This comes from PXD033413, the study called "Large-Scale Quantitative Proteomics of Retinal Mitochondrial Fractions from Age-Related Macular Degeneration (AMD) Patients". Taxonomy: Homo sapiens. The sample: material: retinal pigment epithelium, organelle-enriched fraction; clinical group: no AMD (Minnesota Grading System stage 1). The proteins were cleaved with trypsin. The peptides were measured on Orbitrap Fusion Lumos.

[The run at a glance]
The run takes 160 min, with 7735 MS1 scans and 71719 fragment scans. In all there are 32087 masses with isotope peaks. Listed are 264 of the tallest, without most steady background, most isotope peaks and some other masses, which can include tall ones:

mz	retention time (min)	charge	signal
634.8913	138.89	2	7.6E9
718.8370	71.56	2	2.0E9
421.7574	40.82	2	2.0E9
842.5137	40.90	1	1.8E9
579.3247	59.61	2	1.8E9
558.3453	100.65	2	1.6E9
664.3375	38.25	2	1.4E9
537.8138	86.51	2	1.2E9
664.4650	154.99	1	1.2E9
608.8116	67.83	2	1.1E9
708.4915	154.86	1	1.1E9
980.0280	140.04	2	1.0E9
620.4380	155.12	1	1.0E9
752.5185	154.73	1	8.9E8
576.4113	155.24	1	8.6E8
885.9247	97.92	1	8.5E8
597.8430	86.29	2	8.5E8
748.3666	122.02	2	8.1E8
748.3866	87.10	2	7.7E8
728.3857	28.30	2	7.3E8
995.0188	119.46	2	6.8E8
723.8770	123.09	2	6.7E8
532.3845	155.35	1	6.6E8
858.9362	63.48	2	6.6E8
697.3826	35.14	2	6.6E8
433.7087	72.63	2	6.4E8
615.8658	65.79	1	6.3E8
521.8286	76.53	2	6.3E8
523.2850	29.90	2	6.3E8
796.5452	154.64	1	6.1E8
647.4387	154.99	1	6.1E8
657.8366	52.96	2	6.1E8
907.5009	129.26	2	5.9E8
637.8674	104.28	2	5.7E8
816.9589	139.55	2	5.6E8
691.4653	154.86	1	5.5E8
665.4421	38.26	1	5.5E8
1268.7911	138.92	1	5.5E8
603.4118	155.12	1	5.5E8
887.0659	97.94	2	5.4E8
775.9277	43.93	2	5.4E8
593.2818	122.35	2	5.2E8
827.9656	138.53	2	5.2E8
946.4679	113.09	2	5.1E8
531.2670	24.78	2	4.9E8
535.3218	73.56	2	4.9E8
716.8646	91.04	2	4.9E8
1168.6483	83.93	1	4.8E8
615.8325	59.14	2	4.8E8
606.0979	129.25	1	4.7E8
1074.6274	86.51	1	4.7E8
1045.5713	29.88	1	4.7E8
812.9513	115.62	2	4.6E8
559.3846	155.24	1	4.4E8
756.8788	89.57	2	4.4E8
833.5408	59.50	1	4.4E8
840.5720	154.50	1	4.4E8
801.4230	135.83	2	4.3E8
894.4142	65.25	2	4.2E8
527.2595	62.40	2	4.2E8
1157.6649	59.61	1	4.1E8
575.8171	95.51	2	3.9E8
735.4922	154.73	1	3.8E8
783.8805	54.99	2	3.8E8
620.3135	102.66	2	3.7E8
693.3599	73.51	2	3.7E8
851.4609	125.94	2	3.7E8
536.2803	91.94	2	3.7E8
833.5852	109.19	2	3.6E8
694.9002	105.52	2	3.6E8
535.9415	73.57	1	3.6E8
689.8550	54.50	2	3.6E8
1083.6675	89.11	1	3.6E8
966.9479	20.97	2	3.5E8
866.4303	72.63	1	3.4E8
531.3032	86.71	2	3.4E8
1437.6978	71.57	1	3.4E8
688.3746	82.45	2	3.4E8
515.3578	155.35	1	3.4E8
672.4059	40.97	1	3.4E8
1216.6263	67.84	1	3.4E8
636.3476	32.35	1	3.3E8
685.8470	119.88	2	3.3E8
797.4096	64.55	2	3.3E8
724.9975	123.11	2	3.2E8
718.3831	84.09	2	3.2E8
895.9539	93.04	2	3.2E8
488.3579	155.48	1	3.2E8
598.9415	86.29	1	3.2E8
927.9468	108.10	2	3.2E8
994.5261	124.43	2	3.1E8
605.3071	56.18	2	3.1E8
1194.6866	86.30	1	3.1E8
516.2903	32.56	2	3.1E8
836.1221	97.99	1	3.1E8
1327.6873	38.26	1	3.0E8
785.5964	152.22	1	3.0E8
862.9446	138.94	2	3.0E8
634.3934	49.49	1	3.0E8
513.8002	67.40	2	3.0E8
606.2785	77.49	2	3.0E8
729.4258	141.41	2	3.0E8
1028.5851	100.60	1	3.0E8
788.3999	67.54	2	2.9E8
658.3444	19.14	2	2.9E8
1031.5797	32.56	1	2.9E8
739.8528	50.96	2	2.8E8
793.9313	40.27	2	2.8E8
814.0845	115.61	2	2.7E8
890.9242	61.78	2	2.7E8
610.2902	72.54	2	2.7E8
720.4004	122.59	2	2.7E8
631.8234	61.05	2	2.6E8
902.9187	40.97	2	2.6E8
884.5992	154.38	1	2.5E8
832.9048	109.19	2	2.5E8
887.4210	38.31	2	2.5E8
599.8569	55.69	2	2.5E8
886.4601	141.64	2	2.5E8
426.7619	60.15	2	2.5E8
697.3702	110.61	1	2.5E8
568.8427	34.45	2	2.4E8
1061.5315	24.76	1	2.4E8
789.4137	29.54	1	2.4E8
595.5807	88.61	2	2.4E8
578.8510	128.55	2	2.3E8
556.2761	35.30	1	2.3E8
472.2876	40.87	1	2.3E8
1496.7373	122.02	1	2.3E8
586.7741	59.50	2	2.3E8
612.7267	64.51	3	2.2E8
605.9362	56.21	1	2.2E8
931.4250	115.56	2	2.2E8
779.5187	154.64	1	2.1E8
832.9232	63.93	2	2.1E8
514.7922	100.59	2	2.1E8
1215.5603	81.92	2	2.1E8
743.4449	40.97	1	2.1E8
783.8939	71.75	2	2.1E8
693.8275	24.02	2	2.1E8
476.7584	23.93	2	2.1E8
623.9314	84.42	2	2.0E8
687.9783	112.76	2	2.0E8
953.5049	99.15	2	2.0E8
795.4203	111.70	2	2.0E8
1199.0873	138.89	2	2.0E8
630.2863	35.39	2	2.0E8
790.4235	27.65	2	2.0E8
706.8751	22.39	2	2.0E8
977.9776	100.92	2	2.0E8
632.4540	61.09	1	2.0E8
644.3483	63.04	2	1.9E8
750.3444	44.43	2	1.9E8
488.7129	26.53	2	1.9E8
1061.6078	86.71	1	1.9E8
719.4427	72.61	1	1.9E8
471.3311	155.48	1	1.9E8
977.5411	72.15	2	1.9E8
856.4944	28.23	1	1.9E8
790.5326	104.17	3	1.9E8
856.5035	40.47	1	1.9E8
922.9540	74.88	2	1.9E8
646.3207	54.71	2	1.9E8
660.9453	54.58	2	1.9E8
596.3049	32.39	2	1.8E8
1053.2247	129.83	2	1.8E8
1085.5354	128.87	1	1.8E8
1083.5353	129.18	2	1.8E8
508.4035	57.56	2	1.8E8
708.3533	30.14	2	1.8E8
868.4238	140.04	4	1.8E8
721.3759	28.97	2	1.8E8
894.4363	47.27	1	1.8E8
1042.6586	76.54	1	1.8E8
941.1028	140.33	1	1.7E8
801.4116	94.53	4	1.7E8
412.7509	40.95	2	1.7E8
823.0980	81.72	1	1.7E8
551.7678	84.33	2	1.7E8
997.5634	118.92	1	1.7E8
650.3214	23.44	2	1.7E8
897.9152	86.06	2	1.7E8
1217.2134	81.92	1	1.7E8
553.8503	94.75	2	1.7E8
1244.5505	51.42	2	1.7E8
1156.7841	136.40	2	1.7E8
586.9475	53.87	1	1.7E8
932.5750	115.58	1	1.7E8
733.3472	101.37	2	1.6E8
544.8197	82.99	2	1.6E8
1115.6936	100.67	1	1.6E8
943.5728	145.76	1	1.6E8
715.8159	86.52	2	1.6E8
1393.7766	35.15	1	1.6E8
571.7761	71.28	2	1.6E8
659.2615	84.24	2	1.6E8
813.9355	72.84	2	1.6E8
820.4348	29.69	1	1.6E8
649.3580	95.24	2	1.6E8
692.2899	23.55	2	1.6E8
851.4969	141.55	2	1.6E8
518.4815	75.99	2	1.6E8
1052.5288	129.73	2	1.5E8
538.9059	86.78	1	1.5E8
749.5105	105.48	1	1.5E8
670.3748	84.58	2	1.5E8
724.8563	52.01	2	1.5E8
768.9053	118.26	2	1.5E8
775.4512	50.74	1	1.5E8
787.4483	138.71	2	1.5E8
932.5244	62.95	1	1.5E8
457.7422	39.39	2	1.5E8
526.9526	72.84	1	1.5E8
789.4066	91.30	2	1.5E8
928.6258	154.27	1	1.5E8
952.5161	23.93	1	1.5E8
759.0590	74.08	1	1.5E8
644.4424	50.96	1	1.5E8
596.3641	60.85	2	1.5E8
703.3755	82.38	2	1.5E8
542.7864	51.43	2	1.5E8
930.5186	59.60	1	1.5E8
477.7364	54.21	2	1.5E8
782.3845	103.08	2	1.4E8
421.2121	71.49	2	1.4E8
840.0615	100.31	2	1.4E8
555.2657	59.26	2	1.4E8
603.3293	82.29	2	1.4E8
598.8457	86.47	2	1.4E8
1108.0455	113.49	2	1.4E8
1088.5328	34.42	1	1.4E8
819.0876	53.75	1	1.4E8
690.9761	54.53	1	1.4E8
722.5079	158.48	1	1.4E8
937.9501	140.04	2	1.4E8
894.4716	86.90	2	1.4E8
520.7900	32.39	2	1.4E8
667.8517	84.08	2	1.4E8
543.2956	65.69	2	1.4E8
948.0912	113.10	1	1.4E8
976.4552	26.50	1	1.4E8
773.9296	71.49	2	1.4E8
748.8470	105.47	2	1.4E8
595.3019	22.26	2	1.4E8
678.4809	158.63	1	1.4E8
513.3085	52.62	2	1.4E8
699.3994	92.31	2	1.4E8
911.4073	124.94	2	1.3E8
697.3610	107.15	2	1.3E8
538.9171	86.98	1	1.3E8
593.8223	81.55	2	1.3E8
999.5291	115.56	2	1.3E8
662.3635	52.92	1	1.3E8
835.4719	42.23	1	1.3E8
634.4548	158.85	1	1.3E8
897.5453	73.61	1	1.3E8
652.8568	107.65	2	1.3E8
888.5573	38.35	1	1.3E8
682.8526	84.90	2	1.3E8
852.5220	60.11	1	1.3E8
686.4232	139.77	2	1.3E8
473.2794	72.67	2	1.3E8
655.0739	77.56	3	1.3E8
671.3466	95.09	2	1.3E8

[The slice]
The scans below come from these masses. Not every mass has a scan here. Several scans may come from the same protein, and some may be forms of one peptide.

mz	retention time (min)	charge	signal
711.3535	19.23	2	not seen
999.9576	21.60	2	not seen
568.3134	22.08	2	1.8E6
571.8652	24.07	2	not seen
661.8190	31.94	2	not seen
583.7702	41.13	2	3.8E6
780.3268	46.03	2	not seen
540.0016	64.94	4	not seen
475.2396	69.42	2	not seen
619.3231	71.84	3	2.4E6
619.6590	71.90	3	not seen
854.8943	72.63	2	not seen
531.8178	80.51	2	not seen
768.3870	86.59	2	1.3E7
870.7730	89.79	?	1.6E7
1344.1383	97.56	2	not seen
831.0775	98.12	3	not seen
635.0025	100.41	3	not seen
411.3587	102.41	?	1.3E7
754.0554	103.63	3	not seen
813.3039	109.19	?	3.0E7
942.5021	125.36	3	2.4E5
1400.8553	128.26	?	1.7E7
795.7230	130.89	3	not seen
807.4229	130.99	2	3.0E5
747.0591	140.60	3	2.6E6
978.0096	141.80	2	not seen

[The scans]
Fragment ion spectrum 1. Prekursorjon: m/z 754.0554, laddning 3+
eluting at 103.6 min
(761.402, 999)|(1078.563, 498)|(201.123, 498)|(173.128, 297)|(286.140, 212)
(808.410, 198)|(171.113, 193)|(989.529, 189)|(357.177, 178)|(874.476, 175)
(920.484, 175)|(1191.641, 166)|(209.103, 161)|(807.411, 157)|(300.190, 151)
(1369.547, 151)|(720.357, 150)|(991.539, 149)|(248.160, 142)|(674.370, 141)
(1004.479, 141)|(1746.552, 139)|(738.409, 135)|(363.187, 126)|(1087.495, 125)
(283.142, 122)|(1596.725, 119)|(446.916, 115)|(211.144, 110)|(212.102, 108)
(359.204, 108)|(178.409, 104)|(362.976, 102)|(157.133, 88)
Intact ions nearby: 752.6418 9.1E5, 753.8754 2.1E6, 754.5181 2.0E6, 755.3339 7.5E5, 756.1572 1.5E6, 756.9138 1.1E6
Peak labels:
mz,ion
248.16,y2 +TK
363.19,y3 +D
761.40,y7
201.12,b2 +SL
300.19,b3 +V
738.41,b7-NH3
173.13,a2
211.14,int(IP)
357.18,int(LEN)
Peptide: SLVLENVTDTAQDIPTTVDTK [probable]
Source protein: Beta/gamma crystallin domain-containing protein 1 (CRYBG1, Q9Y4K1)

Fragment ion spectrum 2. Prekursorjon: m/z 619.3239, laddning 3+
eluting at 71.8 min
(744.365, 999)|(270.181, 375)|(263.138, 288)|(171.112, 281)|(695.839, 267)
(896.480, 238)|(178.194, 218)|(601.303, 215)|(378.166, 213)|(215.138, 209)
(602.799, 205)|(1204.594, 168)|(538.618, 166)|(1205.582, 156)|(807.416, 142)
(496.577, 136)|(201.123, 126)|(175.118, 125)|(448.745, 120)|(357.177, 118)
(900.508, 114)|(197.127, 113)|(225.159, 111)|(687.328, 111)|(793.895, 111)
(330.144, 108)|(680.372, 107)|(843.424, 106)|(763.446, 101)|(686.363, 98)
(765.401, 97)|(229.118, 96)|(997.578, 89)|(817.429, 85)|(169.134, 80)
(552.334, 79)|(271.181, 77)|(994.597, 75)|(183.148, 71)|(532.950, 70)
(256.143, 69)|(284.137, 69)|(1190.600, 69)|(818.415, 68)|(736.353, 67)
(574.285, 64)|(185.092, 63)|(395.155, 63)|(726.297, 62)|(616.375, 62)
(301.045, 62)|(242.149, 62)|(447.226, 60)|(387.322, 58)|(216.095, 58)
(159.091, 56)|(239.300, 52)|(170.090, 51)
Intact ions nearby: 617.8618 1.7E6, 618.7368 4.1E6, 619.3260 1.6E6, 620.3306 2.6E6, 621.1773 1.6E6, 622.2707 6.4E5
Peak labels:
mz,ion
175.12,y1 +R
616.38,y5
763.45,y6 +F
900.51,y7 +H
574.29,y9++ +SC[Carbamidomethyl]
1204.59,y10 +G
602.80,y10++
695.84,y11++ +W
744.37,y12++ +P
793.90,y13++ +V
843.42,y14++ +V
171.11,b2 +AV
270.18,b3 +V
687.33,y11-NH3++
169.13,int(VP-CO)
197.13,int(VP)
256.14,int(PW-CO)
284.14,int(PW)
159.09,immonium W
Peptide: AVVVPWGSC[Carbamidomethyl]HFLEKAR [secure]
Source protein: Signal peptide peptidase-like 2A (SPPL2A, Q8TCT8)

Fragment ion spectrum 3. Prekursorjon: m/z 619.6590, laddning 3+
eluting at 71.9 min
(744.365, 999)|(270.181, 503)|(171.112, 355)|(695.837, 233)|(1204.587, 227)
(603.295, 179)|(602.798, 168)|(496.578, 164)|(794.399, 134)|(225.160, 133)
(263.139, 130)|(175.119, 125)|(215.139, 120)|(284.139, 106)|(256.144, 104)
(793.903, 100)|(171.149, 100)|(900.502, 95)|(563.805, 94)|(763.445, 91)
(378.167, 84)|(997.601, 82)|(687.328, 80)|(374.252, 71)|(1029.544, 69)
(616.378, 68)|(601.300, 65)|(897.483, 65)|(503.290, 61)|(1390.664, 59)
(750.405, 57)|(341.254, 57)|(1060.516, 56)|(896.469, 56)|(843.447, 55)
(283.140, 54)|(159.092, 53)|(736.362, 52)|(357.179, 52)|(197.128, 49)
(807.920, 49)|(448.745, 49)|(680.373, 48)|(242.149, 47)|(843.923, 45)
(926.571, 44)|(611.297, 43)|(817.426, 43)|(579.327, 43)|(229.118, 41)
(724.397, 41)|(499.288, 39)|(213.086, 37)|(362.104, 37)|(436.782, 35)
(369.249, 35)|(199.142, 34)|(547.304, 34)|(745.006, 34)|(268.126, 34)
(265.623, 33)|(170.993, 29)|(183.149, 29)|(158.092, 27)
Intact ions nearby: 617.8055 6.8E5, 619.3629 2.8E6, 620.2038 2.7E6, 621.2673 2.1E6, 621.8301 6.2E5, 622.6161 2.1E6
Peak labels:
mz,ion
175.12,y1 +R
374.25,y3 +KA
503.29,y4 +E
616.38,y5 +L
763.45,y6 +F
900.50,y7 +H
1204.59,y10 +GSC[Carbamidomethyl]
602.80,y10++
1390.66,y11 +W
695.84,y11++
744.37,y12++ +P
793.90,y13++ +V
171.11,b2 +AV
270.18,b3 +V
369.25,b4 +V
158.09,y1-NH3
687.33,y11-NH3++
341.25,a4
171.15,int(VV-CO)
197.13,int(VP)
199.14,int(VV)
256.14,int(PW-CO)
284.14,int(PW)
159.09,immonium W
603.30,y10++ isotope
794.40,y13++ isotope
Peptide: AVVVPWGSC[Carbamidomethyl]HFLEKAR isolated at M+1 [secure]
Source protein: Signal peptide peptidase-like 2A (SPPL2A, Q8TCT8)

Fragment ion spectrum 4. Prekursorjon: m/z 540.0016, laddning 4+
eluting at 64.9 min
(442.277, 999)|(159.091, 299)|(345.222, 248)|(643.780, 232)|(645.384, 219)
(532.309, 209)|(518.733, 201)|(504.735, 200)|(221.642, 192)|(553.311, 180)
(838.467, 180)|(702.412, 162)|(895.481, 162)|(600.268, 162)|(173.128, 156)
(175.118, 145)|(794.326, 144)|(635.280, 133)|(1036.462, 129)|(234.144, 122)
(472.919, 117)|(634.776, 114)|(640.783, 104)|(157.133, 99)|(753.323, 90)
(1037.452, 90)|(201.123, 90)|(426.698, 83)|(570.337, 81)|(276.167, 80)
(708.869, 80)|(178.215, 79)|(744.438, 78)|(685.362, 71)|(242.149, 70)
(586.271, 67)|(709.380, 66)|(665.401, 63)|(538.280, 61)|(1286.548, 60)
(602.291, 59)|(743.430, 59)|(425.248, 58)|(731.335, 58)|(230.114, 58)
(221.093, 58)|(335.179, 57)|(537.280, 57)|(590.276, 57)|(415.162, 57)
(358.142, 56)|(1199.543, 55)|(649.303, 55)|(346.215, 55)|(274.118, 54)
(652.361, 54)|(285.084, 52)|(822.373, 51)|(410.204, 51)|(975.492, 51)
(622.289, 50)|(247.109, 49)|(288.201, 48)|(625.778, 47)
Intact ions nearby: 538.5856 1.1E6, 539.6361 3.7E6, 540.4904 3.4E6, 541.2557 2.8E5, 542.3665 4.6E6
Peak labels:
mz,ion
175.12,y1 +R
288.20,y2 +L
345.22,y3 +G
442.28,y4 +P
221.64,y4++
570.34,y5 +Q
685.36,y6 +D
602.29,y14+++
753.32,b6
1036.46,b8 +PW
518.73,b8++
1199.54,b9 +Y
600.27,b9++
1286.55,b10 +S
643.78,b10++
794.33,b12++ +WD
425.25,y4-NH3
553.31,y5-NH3
634.78,b10-H2O++
635.28,b10-NH3++
274.12,int(SW)
159.09,immonium W
Peptide: SQHERDPWYSWDQPGLR [secure]
Source protein: NADH dehydrogenase [ubiquinone] 1 beta subcomplex subunit 8, mitochondrial (NDUFB8, O95169)

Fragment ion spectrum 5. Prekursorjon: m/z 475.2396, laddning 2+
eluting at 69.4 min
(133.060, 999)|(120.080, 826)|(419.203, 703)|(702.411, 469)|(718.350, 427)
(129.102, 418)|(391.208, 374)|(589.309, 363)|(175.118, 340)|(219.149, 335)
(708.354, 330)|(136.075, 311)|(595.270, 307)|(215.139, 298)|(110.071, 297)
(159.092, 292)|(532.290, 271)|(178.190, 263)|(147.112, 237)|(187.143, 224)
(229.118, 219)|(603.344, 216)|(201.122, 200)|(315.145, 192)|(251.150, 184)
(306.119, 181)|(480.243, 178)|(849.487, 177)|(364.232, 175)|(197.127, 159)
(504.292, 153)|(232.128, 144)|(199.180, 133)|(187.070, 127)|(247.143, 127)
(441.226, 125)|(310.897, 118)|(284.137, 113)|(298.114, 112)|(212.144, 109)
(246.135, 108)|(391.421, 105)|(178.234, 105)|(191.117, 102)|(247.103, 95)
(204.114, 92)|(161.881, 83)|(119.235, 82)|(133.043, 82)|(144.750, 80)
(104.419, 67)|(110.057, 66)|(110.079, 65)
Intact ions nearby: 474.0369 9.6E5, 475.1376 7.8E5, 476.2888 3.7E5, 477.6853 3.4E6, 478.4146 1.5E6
Peak labels:
mz,ion
133.06,y1 +N
232.13,y2 +V
306.12,b3 +[Gln->pyro-Glu]-QHG
419.20,b4 +L
532.29,b5 +L
589.31,b6 +G
718.35,b7 +E
391.21,a4
504.29,a5
110.07,immonium H
Peptide: [Gln->pyro-Glu]-QHGLLGEVN [secure]
Source protein: Voltage-gated hydrogen channel 1 (HVCN1, Q96D96)

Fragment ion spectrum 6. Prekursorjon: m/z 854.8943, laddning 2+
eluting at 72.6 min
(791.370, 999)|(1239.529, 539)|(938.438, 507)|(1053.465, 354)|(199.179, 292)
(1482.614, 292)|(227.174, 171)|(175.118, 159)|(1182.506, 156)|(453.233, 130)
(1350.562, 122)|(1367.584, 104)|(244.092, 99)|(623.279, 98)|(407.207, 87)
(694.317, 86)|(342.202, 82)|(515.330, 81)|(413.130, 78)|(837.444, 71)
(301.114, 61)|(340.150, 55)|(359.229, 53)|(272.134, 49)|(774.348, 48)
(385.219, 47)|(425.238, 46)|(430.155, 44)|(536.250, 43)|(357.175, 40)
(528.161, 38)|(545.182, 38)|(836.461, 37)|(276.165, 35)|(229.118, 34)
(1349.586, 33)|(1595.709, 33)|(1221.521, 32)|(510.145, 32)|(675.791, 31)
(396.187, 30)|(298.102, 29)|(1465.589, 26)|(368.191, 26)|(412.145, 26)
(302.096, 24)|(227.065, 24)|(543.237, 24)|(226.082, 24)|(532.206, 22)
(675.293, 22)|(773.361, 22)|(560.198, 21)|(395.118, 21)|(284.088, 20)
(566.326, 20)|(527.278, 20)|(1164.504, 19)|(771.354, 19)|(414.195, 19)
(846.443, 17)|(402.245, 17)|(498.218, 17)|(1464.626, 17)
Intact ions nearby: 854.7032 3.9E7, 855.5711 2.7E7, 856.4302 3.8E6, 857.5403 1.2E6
Peak labels:
mz,ion
175.12,y1 +R
276.17,y2 +T
407.21,y3 +M
536.25,y4 +E
623.28,y5 +S
694.32,y6 +A
791.37,y7 +P
396.19,y7++
938.44,y8 +F
1053.47,y9 +D
1182.51,y10 +E
1239.53,y11 +G
1367.58,y12 +Q
1482.61,y13 +D
1595.71,y14 +L
227.17,b2 +IL
342.20,b3 +D
527.28,b5 +QG
771.35,b7 +ED
773.36,y7-H2O
774.35,y7-NH3
1164.50,y10-H2O
1221.52,y11-H2O
1349.59,y12-H2O
1350.56,y12-NH3
675.29,y12-H2O++
675.79,y12-NH3++
1465.59,y13-NH3
453.23,b4-NH3
199.18,a2
229.12,int(LD)
244.09,int(DQ)
284.09,int(GED-H2O)
301.11,int(DQG)
302.10,int(GED)
357.18,int(LDQ)
414.20,int(LDQG)
430.16,int(DQGE)
Peptide: ILDQGEDFPASEMTR [secure]
Source protein: Endoplasmic reticulum resident protein 29 (ERP29, P30040)

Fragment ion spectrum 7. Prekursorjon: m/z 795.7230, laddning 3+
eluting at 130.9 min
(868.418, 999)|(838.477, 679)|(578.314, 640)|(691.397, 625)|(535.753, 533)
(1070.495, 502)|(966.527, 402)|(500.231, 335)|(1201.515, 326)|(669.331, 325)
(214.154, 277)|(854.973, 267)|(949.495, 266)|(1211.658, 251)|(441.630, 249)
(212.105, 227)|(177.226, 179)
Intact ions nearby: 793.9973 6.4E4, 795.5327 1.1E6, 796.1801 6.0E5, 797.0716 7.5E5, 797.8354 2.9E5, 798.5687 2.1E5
Peak labels:
mz,ion
578.31,y5
691.40,y6 +L
1070.50,b10
Peptide: ESQPEMSPALHLMQNLDTKSK isolated at M+1 [outside chance]
Source protein: Beta/gamma crystallin domain-containing protein 1 (CRYBG1, Q9Y4K1), if the peptide is right

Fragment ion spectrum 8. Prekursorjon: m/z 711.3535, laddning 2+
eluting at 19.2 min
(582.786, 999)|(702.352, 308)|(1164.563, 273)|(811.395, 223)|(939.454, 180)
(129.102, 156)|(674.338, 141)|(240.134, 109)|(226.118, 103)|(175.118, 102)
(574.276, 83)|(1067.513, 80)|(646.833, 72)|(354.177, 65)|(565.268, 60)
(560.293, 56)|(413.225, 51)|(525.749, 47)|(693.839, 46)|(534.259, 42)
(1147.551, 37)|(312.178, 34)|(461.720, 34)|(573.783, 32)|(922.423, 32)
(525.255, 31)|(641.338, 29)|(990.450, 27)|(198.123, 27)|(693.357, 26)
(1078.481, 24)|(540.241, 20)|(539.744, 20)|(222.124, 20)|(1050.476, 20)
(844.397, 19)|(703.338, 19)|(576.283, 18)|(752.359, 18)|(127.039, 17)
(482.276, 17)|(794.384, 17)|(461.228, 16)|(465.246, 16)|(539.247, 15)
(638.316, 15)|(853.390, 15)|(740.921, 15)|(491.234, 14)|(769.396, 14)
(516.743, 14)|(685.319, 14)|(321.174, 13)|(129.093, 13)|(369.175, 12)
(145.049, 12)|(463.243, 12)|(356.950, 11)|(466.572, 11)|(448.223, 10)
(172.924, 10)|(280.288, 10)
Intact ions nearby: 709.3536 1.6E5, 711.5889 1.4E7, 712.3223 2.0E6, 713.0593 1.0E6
Peak labels:
mz,ion
175.12,y1 +R
312.18,y2 +H
413.23,y3 +T
560.29,y4 +F
674.34,y5 +N
811.40,y6 +H
939.45,y7 +Q
1067.51,y8 +Q
534.26,y8++
1164.56,y9 +P
582.79,y9++
646.83,y10++ +K
922.42,y7-NH3
461.23,y7-H2O++
461.72,y7-NH3++
1050.48,y8-NH3
525.26,y8-H2O++
525.75,y8-NH3++
573.78,y9-H2O++
574.28,y9-NH3++
638.32,y10-NH3++
240.13,b2-H2O
465.25,b4-H2O
702.35,p-H2O++
198.12,int(PQ-CO)
226.12,int(PQ)
354.18,int(PQQ)
482.28,int(KPQQ)
491.23,int(PQQH)
Peptide: EKPQQHNFTHR [secure]
Source protein: Transducin beta-like protein 2 (TBL2, Q9Y4P3)

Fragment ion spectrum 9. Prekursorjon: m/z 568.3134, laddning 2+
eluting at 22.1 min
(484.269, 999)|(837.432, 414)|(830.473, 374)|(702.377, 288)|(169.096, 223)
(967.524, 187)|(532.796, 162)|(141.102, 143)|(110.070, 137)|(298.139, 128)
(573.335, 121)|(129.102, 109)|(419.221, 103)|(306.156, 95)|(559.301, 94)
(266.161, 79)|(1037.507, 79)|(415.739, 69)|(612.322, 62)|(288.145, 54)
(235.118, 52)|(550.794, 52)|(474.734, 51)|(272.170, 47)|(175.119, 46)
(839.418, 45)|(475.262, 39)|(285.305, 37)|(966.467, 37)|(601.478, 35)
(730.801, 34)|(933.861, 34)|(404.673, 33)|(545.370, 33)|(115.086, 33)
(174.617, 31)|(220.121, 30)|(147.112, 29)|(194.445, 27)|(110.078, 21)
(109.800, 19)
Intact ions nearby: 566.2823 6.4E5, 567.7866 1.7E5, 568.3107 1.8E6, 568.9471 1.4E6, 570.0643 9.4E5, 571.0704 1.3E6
Peak labels:
mz,ion
175.12,y1 +R
272.17,y2 +P
573.34,y5 +STL
702.38,y6 +E
830.47,y7 +K
415.74,y7++
967.52,y8 +H
484.27,y8++
532.80,y9++ +P
169.10,b2 +AP
306.16,b3 +H
475.26,y8-H2O++
288.15,b3-H2O
141.10,a2
235.12,int(PH)
266.16,int(HK)
110.07,immonium H
Peptide: APHKESTLPR [secure]
Source protein: MICOS complex subunit MIC25 (CHCHD6, Q9BRQ6)

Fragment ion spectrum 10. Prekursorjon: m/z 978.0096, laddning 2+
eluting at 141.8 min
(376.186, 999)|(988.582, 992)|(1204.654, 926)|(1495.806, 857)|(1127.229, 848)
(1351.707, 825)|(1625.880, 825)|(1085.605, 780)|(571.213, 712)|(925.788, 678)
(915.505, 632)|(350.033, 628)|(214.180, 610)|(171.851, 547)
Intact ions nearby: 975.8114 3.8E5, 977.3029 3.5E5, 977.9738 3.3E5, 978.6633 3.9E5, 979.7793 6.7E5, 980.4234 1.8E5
Peak labels:
mz,ion
988.58,y8
1204.65,y10 +SE
1351.71,y11 +F
376.19,b3 +FID
Peptide: FIDVEFSEPTIILFER [probable]
Source protein: Beta/gamma crystallin domain-containing protein 1 (CRYBG1, Q9Y4K1)

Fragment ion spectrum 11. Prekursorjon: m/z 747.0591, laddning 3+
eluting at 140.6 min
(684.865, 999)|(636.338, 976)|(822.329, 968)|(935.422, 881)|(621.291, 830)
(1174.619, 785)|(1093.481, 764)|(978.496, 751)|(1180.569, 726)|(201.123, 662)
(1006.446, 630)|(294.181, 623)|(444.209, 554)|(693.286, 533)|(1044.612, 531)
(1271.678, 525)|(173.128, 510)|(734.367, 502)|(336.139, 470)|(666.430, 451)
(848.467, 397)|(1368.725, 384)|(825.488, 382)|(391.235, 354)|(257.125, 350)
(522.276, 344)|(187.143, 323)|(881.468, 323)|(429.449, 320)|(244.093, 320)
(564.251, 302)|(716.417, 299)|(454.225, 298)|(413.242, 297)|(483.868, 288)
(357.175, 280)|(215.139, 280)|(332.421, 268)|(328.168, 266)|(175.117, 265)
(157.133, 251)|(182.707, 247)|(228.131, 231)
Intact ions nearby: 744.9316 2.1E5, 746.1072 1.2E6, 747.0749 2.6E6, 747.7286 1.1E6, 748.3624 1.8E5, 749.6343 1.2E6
Peak labels:
mz,ion
294.18,y2 +FK
621.29,y5 +PDD
734.37,y6 +L
978.50,y8 +ML
1174.62,y10 +PV
1271.68,y11 +P
636.34,y11++
1368.73,y12 +P
684.87,y12++
201.12,b2 +SI
444.21,b4 +NE
173.13,a2
328.17,int(PVM)
357.18,int(INE)
391.24,int(VPPP)
522.28,int(PPPVM)
Peptide: SINELSQVPPPVMLLPDDFK [probable]
Source protein: Phosphatidylinositol 5-phosphate 4-kinase type-2 gamma (PIP4K2C, Q8TBX8)

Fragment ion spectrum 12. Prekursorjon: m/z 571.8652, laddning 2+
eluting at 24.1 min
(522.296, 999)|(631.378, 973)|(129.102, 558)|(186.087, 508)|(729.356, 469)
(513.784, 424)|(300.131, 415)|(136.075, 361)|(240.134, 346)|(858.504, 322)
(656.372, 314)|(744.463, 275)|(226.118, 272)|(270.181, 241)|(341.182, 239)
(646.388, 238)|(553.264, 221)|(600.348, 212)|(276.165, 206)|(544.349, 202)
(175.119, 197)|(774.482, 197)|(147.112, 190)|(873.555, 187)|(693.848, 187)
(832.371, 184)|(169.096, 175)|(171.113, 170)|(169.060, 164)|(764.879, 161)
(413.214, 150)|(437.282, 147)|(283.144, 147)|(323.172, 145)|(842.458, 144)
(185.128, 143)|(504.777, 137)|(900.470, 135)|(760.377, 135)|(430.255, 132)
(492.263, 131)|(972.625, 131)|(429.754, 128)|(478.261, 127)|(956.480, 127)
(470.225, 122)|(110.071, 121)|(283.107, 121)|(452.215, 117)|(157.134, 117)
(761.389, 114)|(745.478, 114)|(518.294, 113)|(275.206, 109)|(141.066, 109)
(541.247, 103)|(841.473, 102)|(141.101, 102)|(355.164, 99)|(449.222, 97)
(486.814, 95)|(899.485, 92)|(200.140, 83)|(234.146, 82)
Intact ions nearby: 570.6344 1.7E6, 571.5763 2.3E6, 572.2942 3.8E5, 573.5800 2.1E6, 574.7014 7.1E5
Peak labels:
mz,ion
175.12,y1 +R
276.17,y2 +T
518.29,y4 +IE
646.39,y5 +K
774.48,y6 +K
873.56,y7 +V
437.28,y7++
972.63,y8 +V
486.81,y8++
171.11,b2 +AV
270.18,b3 +V
Peptide: AVVVKKIETR [probable]
Source protein: Keratin, type II cytoskeletal 8 (KRT8, P05787) (or a close relative)

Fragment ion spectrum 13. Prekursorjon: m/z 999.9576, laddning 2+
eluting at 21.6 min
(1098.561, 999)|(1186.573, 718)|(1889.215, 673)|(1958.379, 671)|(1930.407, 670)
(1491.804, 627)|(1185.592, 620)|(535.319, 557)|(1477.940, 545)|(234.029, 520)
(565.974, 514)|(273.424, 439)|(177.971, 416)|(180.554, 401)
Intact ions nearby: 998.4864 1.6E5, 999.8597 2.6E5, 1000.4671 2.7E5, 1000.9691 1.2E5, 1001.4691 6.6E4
Peak labels:
mz,ion
1098.56,y10
1185.59,y11 +S
Peptide: GSDHSSDKSPSTPEQGVQR [uncertain]
Source protein: Protein Aster-B (GRAMD1B, Q3KR37), if the peptide is right

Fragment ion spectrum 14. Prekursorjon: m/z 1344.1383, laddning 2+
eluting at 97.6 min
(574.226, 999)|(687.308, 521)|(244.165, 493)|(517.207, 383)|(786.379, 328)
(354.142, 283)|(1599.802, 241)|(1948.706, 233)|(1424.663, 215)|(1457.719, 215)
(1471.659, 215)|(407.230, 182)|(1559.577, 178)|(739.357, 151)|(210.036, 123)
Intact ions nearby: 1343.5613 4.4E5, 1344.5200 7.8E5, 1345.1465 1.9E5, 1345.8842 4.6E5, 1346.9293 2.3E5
Peak labels:
mz,ion
244.17,y2 +PK
407.23,y3 +Y
1457.72,y14
1599.80,y16 +AA
354.14,b4
517.21,b5 +Y
574.23,b6 +G
687.31,b7 +L
786.38,b8 +V
Peptide: [Glu->pyro-Glu]-EGGQYGLVAAC[Carbamidomethyl]AAGGQGHAMIVEAYPK [uncertain]
Source protein: Trifunctional enzyme subunit beta, mitochondrial (HADHB, P55084), if the peptide is right

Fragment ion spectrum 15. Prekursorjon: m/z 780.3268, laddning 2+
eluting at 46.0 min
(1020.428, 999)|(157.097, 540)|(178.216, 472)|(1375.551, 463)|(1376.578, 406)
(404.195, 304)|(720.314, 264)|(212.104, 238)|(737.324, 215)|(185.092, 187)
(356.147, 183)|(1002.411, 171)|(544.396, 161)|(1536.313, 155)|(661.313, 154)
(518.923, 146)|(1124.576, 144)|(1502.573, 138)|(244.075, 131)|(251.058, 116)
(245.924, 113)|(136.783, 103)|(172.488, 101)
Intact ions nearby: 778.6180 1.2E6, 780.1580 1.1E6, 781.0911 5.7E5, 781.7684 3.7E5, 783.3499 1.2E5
Peak labels:
mz,ion
404.20,y3 +C[Carbamidomethyl]PK
1020.43,y8
1375.55,y11 +PEE
185.09,b2 +SP
1002.41,y8-H2O
157.10,a2
356.15,int(PEE)
Peptide: SPPEEPPDFC[Carbamidomethyl]C[Carbamidomethyl]PK [probable]
Source protein: NF-kappa-B essential modulator (IKBKG, Q9Y6K9)

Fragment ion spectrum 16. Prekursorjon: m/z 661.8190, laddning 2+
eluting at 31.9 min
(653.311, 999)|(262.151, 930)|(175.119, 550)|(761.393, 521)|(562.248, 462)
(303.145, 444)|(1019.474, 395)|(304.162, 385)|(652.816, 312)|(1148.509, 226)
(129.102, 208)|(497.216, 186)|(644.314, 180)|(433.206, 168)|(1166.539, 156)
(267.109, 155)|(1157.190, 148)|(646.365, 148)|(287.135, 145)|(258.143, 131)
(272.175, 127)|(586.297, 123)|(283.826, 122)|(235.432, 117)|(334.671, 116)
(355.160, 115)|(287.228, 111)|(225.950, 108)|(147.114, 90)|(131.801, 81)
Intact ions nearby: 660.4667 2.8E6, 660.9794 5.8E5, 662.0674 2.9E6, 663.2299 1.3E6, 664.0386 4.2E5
Peak labels:
mz,ion
175.12,y1 +R
304.16,y2 +E
433.21,y3 +E
562.25,y4 +E
1166.54,y10
646.37,b6
761.39,b7 +D
1019.47,b9 +EE
1148.51,b10 +E
287.14,y2-NH3
652.82,p-H2O++
653.31,p-NH3++
Peptide: RVSFGVDEEER [secure]
Source protein: MICOS complex subunit MIC25 (CHCHD6, Q9BRQ6)

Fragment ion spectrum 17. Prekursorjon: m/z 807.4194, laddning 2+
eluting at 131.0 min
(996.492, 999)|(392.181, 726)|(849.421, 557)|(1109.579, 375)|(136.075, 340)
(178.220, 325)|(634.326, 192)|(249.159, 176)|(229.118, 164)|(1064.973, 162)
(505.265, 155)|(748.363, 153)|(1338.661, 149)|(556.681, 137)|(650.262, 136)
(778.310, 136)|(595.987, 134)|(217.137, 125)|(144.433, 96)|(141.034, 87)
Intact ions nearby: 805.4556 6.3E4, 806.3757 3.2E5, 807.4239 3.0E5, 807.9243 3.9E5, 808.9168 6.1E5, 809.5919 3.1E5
Peak labels:
mz,ion
634.33,y5
748.36,y6 +N
849.42,y7 +T
996.49,y8 +F
1109.58,y9 +L
392.18,b3 +LYD
505.27,b4 +L
249.16,a2
229.12,int(DL)
136.08,immonium Y
Peptide: LYDLLFTNSPFQR [secure]
Source protein: Protein Aster-B (GRAMD1B, Q3KR37)

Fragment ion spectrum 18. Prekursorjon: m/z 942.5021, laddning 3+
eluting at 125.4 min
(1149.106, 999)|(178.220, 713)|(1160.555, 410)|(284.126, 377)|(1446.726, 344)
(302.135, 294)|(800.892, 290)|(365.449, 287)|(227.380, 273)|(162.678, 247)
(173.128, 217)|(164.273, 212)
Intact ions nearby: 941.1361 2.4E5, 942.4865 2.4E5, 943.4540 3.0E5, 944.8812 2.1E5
Peak labels:
mz,ion
1149.11,y19++
302.14,b3 +EAT
284.13,b3-H2O
Peptide: EATVKPFAIDIFPVTNKDFRDFVR [uncertain]
Source protein: Inactive C-alpha-formylglycine-generating enzyme 2 (SUMF2, Q8NBJ7), if the peptide is right

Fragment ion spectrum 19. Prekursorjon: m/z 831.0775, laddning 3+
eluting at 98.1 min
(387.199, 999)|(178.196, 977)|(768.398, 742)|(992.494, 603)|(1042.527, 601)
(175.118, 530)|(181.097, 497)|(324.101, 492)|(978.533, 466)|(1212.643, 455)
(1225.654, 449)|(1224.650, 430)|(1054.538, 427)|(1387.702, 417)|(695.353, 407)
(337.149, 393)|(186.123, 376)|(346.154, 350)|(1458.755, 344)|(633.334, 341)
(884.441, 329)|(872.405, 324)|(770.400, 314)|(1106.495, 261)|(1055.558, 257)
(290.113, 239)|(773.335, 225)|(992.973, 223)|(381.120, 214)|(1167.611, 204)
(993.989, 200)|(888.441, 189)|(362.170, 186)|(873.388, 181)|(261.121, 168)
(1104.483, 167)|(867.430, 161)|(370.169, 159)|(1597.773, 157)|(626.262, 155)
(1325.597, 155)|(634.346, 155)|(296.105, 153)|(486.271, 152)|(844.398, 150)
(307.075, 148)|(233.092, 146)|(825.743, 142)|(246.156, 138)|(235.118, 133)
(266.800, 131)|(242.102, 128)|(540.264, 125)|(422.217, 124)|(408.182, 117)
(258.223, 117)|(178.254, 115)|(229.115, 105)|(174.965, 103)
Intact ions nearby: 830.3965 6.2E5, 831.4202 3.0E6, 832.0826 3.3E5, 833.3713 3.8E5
Peak labels:
mz,ion
175.12,y1 +R
246.16,y2 +A
768.40,y8
978.53,y10 +PL
1212.64,y12 +PH
993.99,y19++
1042.53,y20++ +P
337.15,b3 +[Gln->pyro-Glu]-QQP
408.18,b4 +A
626.26,int(PPDC[Carbamidomethyl]GV)
Peptide: [Gln->pyro-Glu]-QQPAPPDC[Carbamidomethyl]GVFVPHPLPAPAGEAR [probable]
Source protein: Beta/gamma crystallin domain-containing protein 1 (CRYBG1, Q9Y4K1)
Likely co-fragmented peptide: YC[Carbamidomethyl]GKPYTYAYGLGLNHFVPDR/3 at m/z 831.07, with b2 324.10, b3 381.12, y3 387.20, y5 633.33, y9 1054.54, b9 1104.48, y11 1224.65, y12 1387.70

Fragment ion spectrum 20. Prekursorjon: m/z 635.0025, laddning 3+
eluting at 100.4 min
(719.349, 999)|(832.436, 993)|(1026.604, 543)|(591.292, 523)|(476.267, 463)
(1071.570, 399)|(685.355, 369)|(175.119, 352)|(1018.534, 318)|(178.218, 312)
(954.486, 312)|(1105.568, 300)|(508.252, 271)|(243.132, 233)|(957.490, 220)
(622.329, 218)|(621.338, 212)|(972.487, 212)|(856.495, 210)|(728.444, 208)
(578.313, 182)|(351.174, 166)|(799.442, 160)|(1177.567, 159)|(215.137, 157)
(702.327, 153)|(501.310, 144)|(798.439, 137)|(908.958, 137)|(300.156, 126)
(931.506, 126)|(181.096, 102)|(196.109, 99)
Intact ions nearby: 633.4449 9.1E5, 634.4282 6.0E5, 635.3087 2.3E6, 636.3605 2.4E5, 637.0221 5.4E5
Peak labels:
mz,ion
175.12,y1 +R
476.27,y4 +MAV
591.29,y5 +D
719.35,y6 +Q
832.44,y7 +I
931.51,y8 +V
1018.53,y9 +S
1105.57,y10 +S
685.36,b6
798.44,b7 +L
972.49,b9 +SS
1071.57,b10 +V
702.33,y6-NH3
351.17,y6-H2O++
954.49,b9-H2O
Peptide: KLADEQLSSVIQDMAVR [secure]
Source protein: sn-1-specific diacylglycerol lipase ABHD11 (ABHD11, Q8NFV4)
Likely co-fragmented peptide: IEGLQNLVNLR/2 at m/z 634.87, with b2 243.13, b3 300.16, y6 728.44, y7 856.50, y9 1026.60

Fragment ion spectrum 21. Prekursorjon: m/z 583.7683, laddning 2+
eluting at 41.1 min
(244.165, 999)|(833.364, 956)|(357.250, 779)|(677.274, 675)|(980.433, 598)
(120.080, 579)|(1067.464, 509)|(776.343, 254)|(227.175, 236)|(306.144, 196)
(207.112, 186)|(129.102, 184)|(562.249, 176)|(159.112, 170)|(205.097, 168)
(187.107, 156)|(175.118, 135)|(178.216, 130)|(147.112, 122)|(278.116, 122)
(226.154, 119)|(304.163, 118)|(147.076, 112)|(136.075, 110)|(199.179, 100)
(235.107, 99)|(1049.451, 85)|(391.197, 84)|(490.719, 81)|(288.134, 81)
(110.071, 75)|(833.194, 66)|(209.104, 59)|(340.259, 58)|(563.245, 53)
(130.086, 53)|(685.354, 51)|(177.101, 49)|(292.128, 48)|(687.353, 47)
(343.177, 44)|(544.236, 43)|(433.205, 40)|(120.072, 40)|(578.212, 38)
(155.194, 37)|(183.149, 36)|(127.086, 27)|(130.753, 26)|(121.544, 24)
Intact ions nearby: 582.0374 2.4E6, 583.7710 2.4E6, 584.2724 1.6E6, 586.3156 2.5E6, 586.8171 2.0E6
Compared with scan 16, the neutral mass is about 156.10 Da lighter. Shared peaks include scan 16's y1, y2, y3 and y4.
Peak labels:
mz,ion
175.12,y1 +R
304.16,y2 +E
433.21,y3 +E
562.25,y4 +E
677.27,y5 +D
776.34,y6 +V
833.36,y7 +G
980.43,y8 +F
490.72,y8++
1067.46,y9 +S
187.11,b2 +VS
391.20,b4 +FG
544.24,y4-H2O
1049.45,y9-H2O
159.11,a2
177.10,int(FG-CO)
205.10,int(FG)
207.11,int(SF-CO)
235.11,int(SF)
292.13,int(SFG)
120.08,immonium F
Peptide: VSFGVDEEER [secure]
Source protein: MICOS complex subunit MIC25 (CHCHD6, Q9BRQ6)

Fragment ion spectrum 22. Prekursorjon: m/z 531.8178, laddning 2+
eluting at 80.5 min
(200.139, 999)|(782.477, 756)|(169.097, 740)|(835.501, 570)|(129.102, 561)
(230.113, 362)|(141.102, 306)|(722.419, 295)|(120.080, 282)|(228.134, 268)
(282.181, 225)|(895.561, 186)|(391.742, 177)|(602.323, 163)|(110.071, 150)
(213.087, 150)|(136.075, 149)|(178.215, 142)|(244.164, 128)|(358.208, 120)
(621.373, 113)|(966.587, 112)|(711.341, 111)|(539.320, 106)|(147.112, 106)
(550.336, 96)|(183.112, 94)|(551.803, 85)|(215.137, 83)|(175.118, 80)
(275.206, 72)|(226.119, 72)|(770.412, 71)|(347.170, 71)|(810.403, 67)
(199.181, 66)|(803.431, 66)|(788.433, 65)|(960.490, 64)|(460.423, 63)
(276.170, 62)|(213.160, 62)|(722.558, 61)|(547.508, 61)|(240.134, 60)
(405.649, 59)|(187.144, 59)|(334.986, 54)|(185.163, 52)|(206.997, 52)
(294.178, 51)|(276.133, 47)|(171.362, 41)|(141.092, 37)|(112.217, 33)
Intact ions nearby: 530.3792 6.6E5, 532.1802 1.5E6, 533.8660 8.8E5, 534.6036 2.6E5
Peak labels:
mz,ion
147.11,y1 +K
275.21,y2 +K
550.34,y4 +FQ
621.37,y5 +A
722.42,y6 +T
835.50,y7 +L
228.13,b2 +NI
788.43,b7
129.10,y1-H2O
770.41,b7-H2O
200.14,a2
347.17,int(AFQ)
120.08,immonium F
Peptide: NILTAFQKK [secure]
Source protein: Endoplasmic reticulum resident protein 29 (ERP29, P30040)

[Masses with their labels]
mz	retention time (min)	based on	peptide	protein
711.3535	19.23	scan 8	EKPQQHNFTHR	TBL2
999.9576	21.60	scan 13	GSDHSSDKSPSTPEQGVQR (uncertain)	GRAMD1B, if the peptide is right
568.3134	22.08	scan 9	APHKESTLPR	CHCHD6
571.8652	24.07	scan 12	AVVVKKIETR	KRT8 (or a close relative)
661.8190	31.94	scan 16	RVSFGVDEEER	CHCHD6
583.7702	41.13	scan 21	VSFGVDEEER	CHCHD6
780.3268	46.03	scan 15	SPPEEPPDFC[Carbamidomethyl]C[Carbamidomethyl]PK	IKBKG
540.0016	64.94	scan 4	SQHERDPWYSWDQPGLR	NDUFB8
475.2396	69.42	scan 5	[Gln->pyro-Glu]-QHGLLGEVN	HVCN1
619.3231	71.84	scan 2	AVVVPWGSC[Carbamidomethyl]HFLEKAR	SPPL2A
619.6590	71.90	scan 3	AVVVPWGSC[Carbamidomethyl]HFLEKAR isolated at M+1	SPPL2A
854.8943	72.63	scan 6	ILDQGEDFPASEMTR	ERP29
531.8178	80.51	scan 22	NILTAFQKK	ERP29
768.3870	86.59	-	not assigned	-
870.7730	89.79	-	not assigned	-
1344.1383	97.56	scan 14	[Glu->pyro-Glu]-EGGQYGLVAAC[Carbamidomethyl]AAGGQGHAMIVEAYPK (only a guess)	HADHB, if the peptide is right
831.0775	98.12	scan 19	[Gln->pyro-Glu]-QQPAPPDC[Carbamidomethyl]GVFVPHPLPAPAGEAR	CRYBG1
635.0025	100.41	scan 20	KLADEQLSSVIQDMAVR	ABHD11
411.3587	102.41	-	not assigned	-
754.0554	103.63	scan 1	SLVLENVTDTAQDIPTTVDTK	CRYBG1
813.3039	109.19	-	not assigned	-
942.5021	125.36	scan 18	EATVKPFAIDIFPVTNKDFRDFVR (uncertain)	SUMF2, if the peptide is right
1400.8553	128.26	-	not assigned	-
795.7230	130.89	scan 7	ESQPEMSPALHLMQNLDTKSK isolated at M+1 (only a guess)	CRYBG1, if the peptide is right
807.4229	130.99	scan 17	LYDLLFTNSPFQR	GRAMD1B
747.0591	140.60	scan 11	SINELSQVPPPVMLLPDDFK	PIP4K2C
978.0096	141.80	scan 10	FIDVEFSEPTIILFER	CRYBG1

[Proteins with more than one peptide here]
- Scans 1, 10 and 19: 3 peptides of Beta/gamma crystallin domain-containing protein 1 (CRYBG1, Q9Y4K1). These scans cover residues 35-58, 825-845 and 1902-1917 of its 2131 residues. Scan 7 may belong here too.
- Scans 6 and 22: 2 peptides of Endoplasmic reticulum resident protein 29 (ERP29, P30040). These scans cover residues 209-223 and 246-254 of its 261 residues.
- Scans 9, 16 and 21: 3 peptides of MICOS complex subunit MIC25 (CHCHD6, Q9BRQ6). These scans cover residues 11-21 and 62-71 of its 235 residues.